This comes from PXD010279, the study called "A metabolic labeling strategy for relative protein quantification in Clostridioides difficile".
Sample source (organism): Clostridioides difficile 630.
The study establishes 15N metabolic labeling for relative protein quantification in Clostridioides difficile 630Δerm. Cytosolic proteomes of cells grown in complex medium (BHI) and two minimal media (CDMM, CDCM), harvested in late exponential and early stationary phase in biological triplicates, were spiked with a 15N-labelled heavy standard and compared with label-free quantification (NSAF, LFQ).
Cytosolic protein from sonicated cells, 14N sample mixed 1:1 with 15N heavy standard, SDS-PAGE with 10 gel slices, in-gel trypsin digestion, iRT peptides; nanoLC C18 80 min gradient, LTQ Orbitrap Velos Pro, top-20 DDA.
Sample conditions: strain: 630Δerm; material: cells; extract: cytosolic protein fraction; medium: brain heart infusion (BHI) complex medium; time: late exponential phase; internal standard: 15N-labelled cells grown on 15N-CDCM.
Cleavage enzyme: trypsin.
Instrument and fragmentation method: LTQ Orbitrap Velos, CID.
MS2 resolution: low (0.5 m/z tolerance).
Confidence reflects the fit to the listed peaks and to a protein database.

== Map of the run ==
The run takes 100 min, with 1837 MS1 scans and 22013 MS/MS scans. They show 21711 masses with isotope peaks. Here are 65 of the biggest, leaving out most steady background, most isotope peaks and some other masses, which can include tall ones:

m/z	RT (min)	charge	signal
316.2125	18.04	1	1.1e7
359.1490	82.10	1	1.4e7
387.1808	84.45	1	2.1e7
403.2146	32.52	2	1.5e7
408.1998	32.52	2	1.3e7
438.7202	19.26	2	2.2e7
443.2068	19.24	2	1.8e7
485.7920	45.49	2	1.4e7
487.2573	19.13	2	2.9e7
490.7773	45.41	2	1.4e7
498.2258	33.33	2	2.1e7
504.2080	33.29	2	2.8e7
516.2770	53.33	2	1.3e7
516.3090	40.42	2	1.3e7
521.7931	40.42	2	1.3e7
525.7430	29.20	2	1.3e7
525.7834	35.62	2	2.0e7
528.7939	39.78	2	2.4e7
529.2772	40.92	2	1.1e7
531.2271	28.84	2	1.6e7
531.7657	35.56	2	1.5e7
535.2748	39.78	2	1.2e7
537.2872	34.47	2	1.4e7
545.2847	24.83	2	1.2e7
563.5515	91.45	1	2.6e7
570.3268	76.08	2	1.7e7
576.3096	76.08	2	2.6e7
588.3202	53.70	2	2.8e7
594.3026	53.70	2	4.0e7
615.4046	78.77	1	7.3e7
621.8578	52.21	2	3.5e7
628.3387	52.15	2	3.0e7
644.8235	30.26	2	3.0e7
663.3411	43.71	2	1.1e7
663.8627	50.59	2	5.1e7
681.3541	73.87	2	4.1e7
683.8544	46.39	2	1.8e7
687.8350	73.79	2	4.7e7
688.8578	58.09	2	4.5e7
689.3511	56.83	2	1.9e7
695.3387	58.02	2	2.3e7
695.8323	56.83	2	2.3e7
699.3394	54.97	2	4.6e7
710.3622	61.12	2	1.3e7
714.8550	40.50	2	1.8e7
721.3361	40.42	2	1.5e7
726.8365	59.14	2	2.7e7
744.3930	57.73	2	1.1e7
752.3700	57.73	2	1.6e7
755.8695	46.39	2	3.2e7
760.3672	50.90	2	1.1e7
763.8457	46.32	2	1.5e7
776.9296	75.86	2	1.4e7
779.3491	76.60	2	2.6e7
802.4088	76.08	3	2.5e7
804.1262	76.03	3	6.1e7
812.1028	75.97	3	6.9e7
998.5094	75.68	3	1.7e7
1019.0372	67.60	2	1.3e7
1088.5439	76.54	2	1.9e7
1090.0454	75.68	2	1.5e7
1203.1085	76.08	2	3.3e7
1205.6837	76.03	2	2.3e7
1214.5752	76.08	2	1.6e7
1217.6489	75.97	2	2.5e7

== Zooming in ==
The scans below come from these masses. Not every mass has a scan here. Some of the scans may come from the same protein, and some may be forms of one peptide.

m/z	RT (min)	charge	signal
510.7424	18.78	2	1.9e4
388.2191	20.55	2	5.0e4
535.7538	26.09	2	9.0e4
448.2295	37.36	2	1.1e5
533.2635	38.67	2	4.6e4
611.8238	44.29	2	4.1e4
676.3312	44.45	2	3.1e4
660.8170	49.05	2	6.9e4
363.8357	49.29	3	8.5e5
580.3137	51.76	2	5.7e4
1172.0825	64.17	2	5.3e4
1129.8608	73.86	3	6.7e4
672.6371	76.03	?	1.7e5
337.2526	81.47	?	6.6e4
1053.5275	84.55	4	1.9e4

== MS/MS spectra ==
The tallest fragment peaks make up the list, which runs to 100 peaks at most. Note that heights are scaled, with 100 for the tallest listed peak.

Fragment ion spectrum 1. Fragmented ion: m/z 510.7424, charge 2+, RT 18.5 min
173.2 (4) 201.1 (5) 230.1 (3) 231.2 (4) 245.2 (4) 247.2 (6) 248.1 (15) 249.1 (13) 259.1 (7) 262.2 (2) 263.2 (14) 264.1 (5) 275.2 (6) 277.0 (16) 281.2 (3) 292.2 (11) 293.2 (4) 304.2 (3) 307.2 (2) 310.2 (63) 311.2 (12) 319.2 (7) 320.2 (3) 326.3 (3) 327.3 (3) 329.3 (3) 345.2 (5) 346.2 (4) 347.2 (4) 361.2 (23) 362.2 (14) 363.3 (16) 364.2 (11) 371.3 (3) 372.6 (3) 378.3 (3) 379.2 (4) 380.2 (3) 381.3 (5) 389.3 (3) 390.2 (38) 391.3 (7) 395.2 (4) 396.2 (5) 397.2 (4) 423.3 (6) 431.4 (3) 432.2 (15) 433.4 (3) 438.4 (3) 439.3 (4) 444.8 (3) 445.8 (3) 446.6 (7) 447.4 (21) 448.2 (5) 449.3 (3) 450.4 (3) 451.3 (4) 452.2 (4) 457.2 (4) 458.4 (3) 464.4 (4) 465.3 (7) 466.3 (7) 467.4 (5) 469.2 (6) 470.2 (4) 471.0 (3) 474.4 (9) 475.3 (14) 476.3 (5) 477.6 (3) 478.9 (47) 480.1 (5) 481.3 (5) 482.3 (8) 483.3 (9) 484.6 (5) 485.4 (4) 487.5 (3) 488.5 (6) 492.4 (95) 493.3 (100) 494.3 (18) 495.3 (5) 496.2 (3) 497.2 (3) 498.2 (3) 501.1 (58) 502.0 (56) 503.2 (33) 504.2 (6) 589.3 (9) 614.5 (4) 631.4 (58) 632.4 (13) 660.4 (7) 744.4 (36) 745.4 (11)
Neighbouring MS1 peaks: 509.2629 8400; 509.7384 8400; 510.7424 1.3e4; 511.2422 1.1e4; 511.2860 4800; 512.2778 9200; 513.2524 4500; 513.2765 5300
Peptide call: M(ox)EIQAAGER
Reliability: confident
From: CoA enzyme activase (CD630_17690, Q186X9)
What each peak is: 631.4 (y6), 390.2 (b3), 744.4 (y7), 361.2 (y3), 277.0 (b2), 432.2 (y4), 632.4 (y6 isotope), 745.4 (y7 isotope), 589.3 (b5), 660.4 (b6), 391.3 (b3 isotope), 259.1 (b2-18), 304.2 (y2), 433.4 (y4 isotope)

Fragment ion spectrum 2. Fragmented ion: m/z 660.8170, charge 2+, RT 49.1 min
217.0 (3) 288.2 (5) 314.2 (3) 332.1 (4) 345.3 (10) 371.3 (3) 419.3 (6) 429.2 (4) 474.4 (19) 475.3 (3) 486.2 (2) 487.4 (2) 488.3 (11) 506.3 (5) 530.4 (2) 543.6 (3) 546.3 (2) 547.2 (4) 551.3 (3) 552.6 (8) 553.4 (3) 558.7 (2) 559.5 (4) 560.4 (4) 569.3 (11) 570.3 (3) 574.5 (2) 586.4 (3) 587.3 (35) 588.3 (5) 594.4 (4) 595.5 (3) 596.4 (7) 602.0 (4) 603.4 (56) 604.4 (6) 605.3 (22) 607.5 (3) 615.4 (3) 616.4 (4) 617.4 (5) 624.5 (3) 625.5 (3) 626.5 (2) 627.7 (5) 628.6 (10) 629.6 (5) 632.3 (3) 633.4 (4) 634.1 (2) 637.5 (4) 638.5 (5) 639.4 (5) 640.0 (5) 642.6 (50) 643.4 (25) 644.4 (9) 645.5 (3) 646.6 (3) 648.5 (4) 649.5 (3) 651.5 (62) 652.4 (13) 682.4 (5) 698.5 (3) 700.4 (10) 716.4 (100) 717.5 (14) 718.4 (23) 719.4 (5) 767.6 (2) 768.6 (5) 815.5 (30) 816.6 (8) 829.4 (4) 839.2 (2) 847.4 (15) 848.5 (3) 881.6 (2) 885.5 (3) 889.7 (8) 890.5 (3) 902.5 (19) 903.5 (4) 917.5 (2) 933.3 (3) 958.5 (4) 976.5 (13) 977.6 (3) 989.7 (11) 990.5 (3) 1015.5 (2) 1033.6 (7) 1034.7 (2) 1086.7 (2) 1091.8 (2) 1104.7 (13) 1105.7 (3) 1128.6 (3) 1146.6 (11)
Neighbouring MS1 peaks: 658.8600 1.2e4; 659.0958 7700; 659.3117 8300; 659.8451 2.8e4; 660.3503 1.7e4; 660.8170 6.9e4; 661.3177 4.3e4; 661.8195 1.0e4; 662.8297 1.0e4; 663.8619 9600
Peptide call: DTDSSVIEEGLR
Reliability: confident
From: CoA enzyme activase (CD630_17690, Q186X9)
What each peak is: 716.4 (y6), 651.5 (parent-18^2+), 603.4 (y5), 587.3 (b6-18), 815.5 (y7), 718.4 (b7), 605.3 (b6), 474.4 (y4), 902.5 (y8), 847.4 (b8), 717.5 (y6 isotope), 976.5 (b9), 1104.7 (y10), 1146.6 (b11), 989.7 (y9), 488.3 (b5-18), 345.3 (y3), 700.4 (b7-18), 816.6 (y7 isotope), 1033.6 (b10), 604.4 (y5 isotope), 419.3 (b4), 506.3 (b5), 719.4 (b7 isotope), 288.2 (y2), 588.3 (b6-18 isotope), 903.5 (y8 isotope), 958.5 (b9-18), 829.4 (b8-18), 990.5 (y9 isotope), 698.5 (y6-18), 885.5 (y8-17), 848.5 (b8 isotope), 314.2 (b3-18), 1128.6 (b11-18), 1105.7 (y10 isotope), 475.3 (y4 isotope), 977.6 (b9 isotope), 1015.5 (b10-18), 1086.7 (y10-18), 1034.7 (b10 isotope)

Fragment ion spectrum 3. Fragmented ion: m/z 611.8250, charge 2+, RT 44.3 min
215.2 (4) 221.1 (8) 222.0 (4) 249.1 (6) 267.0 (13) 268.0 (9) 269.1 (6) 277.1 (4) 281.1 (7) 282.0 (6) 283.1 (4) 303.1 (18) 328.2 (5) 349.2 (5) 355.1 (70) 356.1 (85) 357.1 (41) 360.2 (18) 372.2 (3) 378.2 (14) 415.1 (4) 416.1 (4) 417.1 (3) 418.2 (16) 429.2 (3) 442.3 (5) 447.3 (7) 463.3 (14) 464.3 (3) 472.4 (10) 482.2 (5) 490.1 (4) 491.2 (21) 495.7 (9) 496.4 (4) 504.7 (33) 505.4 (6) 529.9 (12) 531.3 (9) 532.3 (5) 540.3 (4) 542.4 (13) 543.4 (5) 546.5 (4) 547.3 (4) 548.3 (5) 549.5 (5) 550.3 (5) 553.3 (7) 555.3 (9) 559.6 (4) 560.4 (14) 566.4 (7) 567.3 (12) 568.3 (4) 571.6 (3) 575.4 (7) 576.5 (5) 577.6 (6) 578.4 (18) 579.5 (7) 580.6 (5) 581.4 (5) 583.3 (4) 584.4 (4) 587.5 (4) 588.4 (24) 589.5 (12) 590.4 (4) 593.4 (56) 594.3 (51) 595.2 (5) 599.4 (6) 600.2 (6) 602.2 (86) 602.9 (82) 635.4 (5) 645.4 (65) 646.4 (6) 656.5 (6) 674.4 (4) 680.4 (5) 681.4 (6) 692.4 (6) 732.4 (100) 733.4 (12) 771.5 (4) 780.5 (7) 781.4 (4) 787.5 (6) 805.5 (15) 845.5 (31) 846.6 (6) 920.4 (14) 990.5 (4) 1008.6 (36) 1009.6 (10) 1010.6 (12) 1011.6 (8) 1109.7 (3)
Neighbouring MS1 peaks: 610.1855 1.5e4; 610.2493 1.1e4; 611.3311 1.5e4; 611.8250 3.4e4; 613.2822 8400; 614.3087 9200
Peptide call: ITYLSGGIDQR
Reliability: confident
From: CoA enzyme activase (CD630_17690, Q186X9)
What each peak is: 732.4 (y7), 602.9 (parent-18^2+), 645.4 (y6), 1008.6 (y9), 504.7 (y9^2+), 845.5 (y8), 588.4 (y5), 491.2 (b4), 303.1 (y2), 360.2 (b3-18), 578.4 (b5), 418.2 (y3), 805.5 (b8), 378.2 (b3), 560.4 (b5-18), 463.3 (a4), 920.4 (b9), 589.5 (y5 isotope), 733.4 (y7 isotope), 1009.6 (y9 isotope), 555.3 (y10^2+), 531.3 (y4), 579.5 (b5 isotope), 787.5 (b8-18), 646.4 (y6 isotope), 846.6 (y8 isotope), 692.4 (b7), 635.4 (b6), 215.2 (b2), 674.4 (b7-18), 990.5 (y9-18), 1109.7 (y10)

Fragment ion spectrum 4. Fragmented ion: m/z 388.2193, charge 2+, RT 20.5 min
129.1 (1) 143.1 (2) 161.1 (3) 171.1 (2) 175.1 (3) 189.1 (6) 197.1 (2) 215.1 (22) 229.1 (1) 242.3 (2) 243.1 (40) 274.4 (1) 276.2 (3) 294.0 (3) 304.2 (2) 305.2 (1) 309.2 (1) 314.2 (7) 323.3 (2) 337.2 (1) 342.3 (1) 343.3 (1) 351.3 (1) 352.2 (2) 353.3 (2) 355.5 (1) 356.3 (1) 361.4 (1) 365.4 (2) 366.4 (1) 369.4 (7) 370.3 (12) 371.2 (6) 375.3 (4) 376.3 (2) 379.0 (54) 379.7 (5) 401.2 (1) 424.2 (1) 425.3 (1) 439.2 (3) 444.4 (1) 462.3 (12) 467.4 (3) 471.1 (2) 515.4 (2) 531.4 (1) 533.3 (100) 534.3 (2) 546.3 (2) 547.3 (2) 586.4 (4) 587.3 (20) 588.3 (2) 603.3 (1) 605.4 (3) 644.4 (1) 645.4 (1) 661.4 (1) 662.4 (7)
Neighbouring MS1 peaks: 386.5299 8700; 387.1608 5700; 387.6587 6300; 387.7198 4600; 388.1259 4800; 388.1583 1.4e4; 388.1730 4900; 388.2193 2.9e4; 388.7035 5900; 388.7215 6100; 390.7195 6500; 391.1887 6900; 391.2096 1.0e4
Peptide call: LEASVTR
Reliability: confident
From: CoA enzyme activase (CD630_17690, Q186X9)
What each peak is: 533.3 (y5), 379.0 (parent-18^2+), 243.1 (b2), 215.1 (a2), 462.3 (y4), 662.4 (y6), 314.2 (b3), 375.3 (y3), 276.2 (y2), 175.1 (y1), 534.3 (y5 isotope)

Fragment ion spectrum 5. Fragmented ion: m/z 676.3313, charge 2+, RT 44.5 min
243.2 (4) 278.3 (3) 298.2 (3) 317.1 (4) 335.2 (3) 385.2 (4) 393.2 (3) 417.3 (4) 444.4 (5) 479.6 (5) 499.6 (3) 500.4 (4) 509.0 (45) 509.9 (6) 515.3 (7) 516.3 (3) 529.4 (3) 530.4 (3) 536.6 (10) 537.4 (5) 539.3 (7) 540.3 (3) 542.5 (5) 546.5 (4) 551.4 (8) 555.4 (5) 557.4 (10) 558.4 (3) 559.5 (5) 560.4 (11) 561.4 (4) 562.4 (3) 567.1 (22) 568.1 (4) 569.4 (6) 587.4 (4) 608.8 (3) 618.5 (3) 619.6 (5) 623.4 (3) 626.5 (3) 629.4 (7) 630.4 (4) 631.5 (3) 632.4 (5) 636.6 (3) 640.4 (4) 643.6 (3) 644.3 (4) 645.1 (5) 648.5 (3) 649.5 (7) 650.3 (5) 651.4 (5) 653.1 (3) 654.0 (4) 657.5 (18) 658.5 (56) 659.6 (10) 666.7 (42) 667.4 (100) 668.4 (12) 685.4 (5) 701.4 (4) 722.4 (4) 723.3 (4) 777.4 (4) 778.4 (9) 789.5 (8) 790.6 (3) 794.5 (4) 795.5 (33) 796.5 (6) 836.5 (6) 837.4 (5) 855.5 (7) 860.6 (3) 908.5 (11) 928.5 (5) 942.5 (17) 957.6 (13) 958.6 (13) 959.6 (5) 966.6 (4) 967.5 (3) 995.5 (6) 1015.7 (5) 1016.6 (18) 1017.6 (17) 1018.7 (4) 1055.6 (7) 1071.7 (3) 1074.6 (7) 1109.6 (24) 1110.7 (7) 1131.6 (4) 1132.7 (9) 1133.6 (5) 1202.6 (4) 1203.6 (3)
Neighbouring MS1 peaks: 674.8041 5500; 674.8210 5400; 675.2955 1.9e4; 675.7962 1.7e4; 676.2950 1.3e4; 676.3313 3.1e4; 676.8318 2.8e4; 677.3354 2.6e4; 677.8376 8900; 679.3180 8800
Peptide call: IENSLQPYEMK
Reliability: confident
From: Bifunctional purine biosynthesis protein PurH (purH, Q18CW0)
What each peak is: 795.5 (y6), 1109.6 (y9), 908.5 (y7), 557.4 (b5), 778.4 (y6-17), 649.5 (y5-18), 1110.7 (y9 isotope), 1074.6 (b9), 539.3 (b5-18), 995.5 (y8), 796.5 (y6 isotope), 928.5 (b8-17), 444.4 (b4), 685.4 (b6), 243.2 (b2), 777.4 (y6-18), 278.3 (y2), 558.4 (b5 isotope)

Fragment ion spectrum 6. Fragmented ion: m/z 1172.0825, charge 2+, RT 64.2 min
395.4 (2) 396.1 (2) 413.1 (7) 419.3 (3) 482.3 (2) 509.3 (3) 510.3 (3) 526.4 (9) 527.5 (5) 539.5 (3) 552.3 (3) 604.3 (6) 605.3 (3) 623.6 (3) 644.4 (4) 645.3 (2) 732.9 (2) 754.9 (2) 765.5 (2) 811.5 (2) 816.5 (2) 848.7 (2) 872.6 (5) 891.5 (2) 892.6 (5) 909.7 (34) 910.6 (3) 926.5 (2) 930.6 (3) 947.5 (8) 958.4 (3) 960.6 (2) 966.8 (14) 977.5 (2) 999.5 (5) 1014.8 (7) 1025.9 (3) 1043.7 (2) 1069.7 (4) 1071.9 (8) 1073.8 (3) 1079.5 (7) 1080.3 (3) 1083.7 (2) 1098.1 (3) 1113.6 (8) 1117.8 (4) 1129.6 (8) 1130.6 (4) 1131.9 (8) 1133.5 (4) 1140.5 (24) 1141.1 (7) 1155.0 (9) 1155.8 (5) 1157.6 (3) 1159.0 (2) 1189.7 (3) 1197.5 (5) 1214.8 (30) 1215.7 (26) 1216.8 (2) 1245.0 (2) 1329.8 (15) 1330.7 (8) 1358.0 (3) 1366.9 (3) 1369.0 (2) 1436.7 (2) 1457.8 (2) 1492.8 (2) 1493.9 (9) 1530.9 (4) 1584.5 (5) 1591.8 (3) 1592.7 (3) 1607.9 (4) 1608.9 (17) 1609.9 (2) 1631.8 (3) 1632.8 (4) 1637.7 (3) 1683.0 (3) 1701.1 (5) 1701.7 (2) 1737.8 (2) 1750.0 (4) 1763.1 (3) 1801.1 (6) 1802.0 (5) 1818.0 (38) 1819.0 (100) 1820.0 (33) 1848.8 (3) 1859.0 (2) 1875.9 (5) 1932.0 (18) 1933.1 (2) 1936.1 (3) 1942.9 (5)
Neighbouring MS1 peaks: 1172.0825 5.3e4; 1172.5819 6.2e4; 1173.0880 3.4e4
Peptide call: NANIIPIDYDPSASEVNQLNR
Reliability: confident
From: CoA enzyme activase (CD630_17690, Q186X9)
What each peak is: 1818.0 (y16), 909.7 (y16^2+), 1214.8 (y11), 1215.7 (y11 isotope), 1329.8 (y12), 526.4 (b5), 1330.7 (y12 isotope), 1129.6 (b10), 1014.8 (b9), 872.6 (y7), 644.4 (y5), 1130.6 (b10 isotope), 1607.9 (y14), 509.3 (b5-17), 1366.9 (b13-18), 623.6 (b6), 1683.0 (b16-17), 395.4 (b4-18), 1492.8 (y13), 645.3 (y5 isotope)

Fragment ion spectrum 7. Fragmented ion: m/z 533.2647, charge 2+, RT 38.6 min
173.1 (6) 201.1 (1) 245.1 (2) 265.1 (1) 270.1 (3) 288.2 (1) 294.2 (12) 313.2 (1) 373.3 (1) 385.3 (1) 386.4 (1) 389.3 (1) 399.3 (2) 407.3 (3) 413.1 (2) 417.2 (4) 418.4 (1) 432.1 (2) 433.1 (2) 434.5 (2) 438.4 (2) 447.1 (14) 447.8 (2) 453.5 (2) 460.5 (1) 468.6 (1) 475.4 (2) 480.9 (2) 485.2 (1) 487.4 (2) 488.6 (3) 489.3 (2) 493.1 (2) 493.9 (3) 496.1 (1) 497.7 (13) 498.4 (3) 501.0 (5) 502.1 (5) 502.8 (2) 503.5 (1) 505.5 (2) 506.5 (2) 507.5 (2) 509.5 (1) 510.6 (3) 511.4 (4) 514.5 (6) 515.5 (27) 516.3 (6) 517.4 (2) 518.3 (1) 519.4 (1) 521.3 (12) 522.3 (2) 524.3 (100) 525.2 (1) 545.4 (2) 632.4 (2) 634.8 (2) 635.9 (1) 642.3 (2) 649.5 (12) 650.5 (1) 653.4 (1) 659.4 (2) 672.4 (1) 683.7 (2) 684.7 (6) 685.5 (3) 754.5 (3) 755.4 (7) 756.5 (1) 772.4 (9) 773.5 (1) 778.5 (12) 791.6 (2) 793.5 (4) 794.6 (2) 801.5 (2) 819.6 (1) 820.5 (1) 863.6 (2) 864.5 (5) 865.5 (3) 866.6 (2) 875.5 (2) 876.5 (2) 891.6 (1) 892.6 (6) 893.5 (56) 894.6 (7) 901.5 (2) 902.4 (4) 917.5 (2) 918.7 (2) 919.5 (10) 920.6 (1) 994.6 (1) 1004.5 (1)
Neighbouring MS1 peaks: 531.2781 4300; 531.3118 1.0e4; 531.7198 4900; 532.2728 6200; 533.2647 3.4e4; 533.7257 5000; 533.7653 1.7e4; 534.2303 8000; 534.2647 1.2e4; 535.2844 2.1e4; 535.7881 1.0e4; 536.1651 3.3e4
Peptide call: ATDEQNLFK
Reliability: confident
From: CoA enzyme activase (CD630_17690, Q186X9)
What each peak is: 524.3 (parent-18^2+), 893.5 (y7), 447.1 (y7^2+), 497.7 (y8^2+), 521.3 (y4), 778.5 (y6), 649.5 (y5), 294.2 (y2), 919.5 (b8), 772.4 (b7), 755.4 (b7-17), 894.6 (y7 isotope), 173.1 (b2), 417.2 (b4), 902.4 (b8-17), 270.1 (b3-18), 754.5 (b7-18), 407.3 (y3), 875.5 (y7-18), 901.5 (b8-18), 632.4 (y5-17), 659.4 (b6), 545.4 (b5), 522.3 (y4 isotope), 876.5 (y7-18 isotope), 773.5 (b7 isotope), 650.5 (y5 isotope), 418.4 (b4 isotope), 756.5 (b7-17 isotope), 920.6 (b8 isotope)

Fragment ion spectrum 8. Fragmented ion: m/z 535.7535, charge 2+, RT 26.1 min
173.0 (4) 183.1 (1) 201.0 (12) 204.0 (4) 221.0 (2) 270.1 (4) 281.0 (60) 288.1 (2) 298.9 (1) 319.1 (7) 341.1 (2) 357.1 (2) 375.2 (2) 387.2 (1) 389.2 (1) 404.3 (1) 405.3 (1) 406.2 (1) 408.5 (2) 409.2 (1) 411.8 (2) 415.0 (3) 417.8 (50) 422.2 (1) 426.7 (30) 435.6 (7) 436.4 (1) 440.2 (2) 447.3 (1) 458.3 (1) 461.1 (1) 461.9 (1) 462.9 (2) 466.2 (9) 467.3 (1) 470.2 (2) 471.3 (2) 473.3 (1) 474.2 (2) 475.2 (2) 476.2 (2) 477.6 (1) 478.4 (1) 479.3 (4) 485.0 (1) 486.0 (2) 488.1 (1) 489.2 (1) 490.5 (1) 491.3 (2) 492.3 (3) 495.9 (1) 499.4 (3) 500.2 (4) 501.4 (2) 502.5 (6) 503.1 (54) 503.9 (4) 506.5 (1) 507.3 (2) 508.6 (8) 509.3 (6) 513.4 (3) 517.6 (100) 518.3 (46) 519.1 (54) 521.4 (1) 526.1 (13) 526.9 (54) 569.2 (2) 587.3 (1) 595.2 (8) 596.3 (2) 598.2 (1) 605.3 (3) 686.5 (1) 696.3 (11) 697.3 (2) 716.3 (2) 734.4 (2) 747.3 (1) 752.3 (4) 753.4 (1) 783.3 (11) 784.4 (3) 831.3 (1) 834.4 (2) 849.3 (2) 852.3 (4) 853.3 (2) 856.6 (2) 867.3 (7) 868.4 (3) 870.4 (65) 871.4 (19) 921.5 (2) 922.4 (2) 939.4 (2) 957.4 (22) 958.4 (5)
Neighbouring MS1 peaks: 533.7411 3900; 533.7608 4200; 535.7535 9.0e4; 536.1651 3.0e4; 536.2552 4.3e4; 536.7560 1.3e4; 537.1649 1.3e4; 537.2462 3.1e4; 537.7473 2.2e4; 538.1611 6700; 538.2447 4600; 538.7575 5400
Peptide call: ISSSTEFN(deam)GK
Reliability: confident
From: Flagellin (fliC, Q18CX7)
What each peak is: 870.4 (y8), 526.9 (parent-18^2+), 426.7 (y8-18^2+), 957.4 (y9), 871.4 (y8 isotope), 201.0 (b2), 696.3 (y6), 783.3 (y7), 466.2 (y4), 595.2 (y5), 319.1 (y3), 867.3 (b8), 958.4 (y9 isotope), 752.3 (b7), 173.0 (a2), 204.0 (y2), 270.1 (b3-18), 852.3 (y8-18), 479.3 (y9^2+), 605.3 (b6), 868.4 (b8 isotope), 784.4 (y7 isotope), 939.4 (y9-18), 357.1 (b4-18), 697.3 (y6 isotope), 596.3 (y5 isotope), 753.4 (b7 isotope), 467.3 (y4 isotope)

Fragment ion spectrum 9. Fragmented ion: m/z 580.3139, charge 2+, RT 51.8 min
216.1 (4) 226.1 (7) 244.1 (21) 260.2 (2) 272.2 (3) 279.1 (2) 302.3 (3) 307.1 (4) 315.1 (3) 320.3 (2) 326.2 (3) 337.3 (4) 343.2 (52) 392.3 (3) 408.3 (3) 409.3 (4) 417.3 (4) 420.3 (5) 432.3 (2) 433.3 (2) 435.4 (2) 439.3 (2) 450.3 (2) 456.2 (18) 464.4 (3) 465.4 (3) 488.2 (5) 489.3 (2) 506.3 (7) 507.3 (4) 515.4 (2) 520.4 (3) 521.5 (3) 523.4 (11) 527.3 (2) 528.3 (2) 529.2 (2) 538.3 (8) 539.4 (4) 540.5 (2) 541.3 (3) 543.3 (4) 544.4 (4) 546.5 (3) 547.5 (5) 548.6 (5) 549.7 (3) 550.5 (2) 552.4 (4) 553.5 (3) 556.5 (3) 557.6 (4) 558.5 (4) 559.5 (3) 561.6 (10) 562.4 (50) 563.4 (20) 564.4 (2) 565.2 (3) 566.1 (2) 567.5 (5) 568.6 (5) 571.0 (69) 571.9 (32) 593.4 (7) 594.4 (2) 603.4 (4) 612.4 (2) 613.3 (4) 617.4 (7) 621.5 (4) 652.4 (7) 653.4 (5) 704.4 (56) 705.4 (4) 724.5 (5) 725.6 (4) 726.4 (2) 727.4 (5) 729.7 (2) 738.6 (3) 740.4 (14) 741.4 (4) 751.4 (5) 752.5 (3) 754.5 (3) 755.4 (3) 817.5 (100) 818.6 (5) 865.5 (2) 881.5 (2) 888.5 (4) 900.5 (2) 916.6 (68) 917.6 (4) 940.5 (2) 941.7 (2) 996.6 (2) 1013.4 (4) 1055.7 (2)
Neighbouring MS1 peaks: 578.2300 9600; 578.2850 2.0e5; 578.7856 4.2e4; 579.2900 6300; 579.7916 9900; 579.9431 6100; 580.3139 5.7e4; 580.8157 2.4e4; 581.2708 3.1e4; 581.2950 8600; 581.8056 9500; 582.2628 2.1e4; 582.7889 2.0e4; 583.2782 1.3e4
Peptide call: NEVISEDILK
Reliability: confident
From: Signaling protein (CD630_36250, Q181M5)
What each peak is: 817.5 (y7), 571.0 (parent-18^2+), 916.6 (y8), 704.4 (y6), 343.2 (b3), 244.1 (b2), 456.2 (b4), 523.4 (y9^2+), 226.1 (b2-18), 617.4 (y5), 818.6 (y7 isotope), 488.2 (y4), 917.6 (y8 isotope), 543.3 (b5), 705.4 (y6 isotope), 326.2 (b3-17), 900.5 (b8), 439.3 (b4-17), 260.2 (y2)

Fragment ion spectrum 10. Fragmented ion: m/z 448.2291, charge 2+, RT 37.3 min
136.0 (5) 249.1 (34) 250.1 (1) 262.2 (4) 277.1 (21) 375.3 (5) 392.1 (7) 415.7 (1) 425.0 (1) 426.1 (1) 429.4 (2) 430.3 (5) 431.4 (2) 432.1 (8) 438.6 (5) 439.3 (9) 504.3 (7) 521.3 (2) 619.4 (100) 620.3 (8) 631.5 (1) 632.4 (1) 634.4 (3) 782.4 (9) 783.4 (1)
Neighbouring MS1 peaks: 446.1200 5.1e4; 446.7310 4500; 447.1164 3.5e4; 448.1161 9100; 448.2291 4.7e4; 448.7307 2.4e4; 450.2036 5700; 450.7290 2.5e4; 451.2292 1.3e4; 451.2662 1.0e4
Peptide call: LYDELSR
Reliability: confident
From: CoA enzyme activase (CD630_17690, Q186X9)
What each peak is: 619.4 (y5), 249.1 (a2), 277.1 (b2), 782.4 (y6), 439.3 (parent-18^2+), 620.3 (y5 isotope), 504.3 (y4), 136.0 (Imm-Y), 375.3 (y3), 262.2 (y2), 634.4 (b5), 521.3 (b4), 783.4 (y6 isotope)

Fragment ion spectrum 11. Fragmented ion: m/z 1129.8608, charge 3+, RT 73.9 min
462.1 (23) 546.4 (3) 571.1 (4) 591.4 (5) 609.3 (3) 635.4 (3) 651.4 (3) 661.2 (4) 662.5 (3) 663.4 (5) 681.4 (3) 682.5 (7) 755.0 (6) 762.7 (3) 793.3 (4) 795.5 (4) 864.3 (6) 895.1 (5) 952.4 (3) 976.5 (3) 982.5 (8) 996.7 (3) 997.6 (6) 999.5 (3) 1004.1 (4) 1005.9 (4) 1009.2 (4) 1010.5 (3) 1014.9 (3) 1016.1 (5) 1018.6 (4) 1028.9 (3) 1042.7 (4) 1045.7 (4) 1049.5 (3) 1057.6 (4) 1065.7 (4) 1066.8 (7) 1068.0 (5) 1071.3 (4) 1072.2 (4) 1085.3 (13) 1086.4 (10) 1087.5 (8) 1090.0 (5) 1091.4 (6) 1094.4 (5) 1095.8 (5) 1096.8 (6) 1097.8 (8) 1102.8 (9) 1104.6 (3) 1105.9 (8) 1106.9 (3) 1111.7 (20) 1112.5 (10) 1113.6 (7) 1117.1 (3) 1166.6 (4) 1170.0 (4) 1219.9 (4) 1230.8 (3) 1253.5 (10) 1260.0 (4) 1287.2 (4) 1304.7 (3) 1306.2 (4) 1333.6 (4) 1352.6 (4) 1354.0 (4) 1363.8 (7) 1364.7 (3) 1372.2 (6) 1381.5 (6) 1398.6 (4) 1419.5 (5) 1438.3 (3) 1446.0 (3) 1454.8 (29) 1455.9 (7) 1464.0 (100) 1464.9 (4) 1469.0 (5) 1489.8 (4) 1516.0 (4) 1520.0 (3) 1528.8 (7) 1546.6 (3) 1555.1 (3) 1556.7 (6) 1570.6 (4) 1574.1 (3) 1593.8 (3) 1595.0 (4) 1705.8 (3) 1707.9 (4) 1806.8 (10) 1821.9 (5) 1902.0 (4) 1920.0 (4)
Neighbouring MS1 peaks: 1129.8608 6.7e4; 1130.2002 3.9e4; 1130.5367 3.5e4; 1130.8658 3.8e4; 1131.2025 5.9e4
Peptide call: no reliable match

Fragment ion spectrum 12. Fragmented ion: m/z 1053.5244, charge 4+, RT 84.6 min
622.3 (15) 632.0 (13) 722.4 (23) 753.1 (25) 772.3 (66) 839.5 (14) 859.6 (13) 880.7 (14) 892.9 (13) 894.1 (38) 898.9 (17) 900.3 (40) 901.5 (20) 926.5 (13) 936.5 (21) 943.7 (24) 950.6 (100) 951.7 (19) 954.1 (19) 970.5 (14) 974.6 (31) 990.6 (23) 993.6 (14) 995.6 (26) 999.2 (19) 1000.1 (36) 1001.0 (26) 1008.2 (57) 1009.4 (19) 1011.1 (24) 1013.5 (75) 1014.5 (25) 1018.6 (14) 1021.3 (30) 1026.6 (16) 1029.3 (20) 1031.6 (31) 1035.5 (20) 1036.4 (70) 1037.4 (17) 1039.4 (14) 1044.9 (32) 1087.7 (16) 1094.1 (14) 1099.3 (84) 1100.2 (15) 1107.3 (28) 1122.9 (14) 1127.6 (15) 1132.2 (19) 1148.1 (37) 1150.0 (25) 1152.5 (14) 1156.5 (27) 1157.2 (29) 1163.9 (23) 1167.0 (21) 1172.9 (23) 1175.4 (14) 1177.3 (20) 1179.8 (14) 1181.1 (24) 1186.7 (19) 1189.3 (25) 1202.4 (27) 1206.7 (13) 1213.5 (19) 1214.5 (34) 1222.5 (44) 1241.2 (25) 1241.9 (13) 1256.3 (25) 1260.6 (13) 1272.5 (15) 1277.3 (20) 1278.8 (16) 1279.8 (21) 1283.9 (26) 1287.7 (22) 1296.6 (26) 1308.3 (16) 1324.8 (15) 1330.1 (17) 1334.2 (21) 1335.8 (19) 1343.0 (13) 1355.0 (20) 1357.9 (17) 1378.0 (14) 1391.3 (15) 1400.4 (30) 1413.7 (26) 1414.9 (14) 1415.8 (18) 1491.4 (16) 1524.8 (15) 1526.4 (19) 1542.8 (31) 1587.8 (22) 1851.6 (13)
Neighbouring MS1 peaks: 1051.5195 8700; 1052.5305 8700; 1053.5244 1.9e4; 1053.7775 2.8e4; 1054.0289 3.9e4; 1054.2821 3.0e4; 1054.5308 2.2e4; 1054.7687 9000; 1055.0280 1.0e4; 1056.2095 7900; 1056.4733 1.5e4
Peptide call: TPGDLTFEIINELVDEIVVVEETEIAESILFMMESQK
Reliability: fairly confident
From: L-threonine dehydratase catabolic TdcB (tdcB, Q182J9)
What each peak is: 950.6 (b17^2+), 1099.3 (b20^2+), 1013.5 (y8), 1008.2 (y17^2+), 900.3 (y7), 894.1 (b16^2+), 1000.1 (b18^2+), 974.6 (b9), 1542.8 (b14), 1107.3 (y19^2+), 1156.5 (y20^2+), 1413.7 (y12), 1014.5 (y8 isotope), 943.7 (y16^2+), 1163.9 (b21^2+), 1213.5 (y10 or y21^2+), 1087.7 (b10), 1278.8 (b23^2+), 622.3 (y5), 1524.8 (b14-18), 1414.9 (y12 isotope)

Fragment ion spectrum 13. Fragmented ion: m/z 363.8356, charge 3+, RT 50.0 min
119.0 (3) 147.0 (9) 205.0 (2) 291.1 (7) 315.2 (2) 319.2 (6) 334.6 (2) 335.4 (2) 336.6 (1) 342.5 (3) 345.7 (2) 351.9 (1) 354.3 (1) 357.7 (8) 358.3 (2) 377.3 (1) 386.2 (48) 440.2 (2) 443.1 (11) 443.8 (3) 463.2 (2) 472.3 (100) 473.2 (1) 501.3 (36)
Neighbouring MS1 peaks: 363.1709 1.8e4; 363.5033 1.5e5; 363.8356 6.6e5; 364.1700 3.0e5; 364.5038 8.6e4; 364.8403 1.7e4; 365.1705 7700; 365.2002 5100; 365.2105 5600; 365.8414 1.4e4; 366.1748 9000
Peptide call: none found

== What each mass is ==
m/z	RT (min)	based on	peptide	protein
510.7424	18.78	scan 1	M(ox)EIQAAGER	CoA enzyme activase (Q186X9)
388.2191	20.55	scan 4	LEASVTR	CoA enzyme activase (Q186X9)
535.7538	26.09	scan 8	ISSSTEFN(deam)GK	fliC
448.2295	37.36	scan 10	LYDELSR	CoA enzyme activase (Q186X9)
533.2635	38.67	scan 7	ATDEQNLFK	CoA enzyme activase (Q186X9)
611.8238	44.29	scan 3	ITYLSGGIDQR	CoA enzyme activase (Q186X9)
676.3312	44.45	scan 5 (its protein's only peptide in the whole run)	IENSLQPYEMK	purH (rests on one peptide)
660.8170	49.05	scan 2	DTDSSVIEEGLR	CoA enzyme activase (Q186X9)
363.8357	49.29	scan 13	unknown	-
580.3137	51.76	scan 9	NEVISEDILK	Signaling protein (Q181M5)
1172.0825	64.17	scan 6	NANIIPIDYDPSASEVNQLNR	CoA enzyme activase (Q186X9)
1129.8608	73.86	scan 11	unknown	-
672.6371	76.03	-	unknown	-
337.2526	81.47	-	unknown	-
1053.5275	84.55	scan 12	TPGDLTFEIINELVDEIVVVEETEIAESILFMMESQK	tdcB

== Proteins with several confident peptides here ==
- Scans 1, 2, 3, 4, 6, 7 and 10: 7 peptides of CoA enzyme activase (CD630_17690, Q186X9). These scans cover residues 110-120, 599-605, 811-817, 836-853, 1052-1063 and 1385-1405 of its 1417 residues.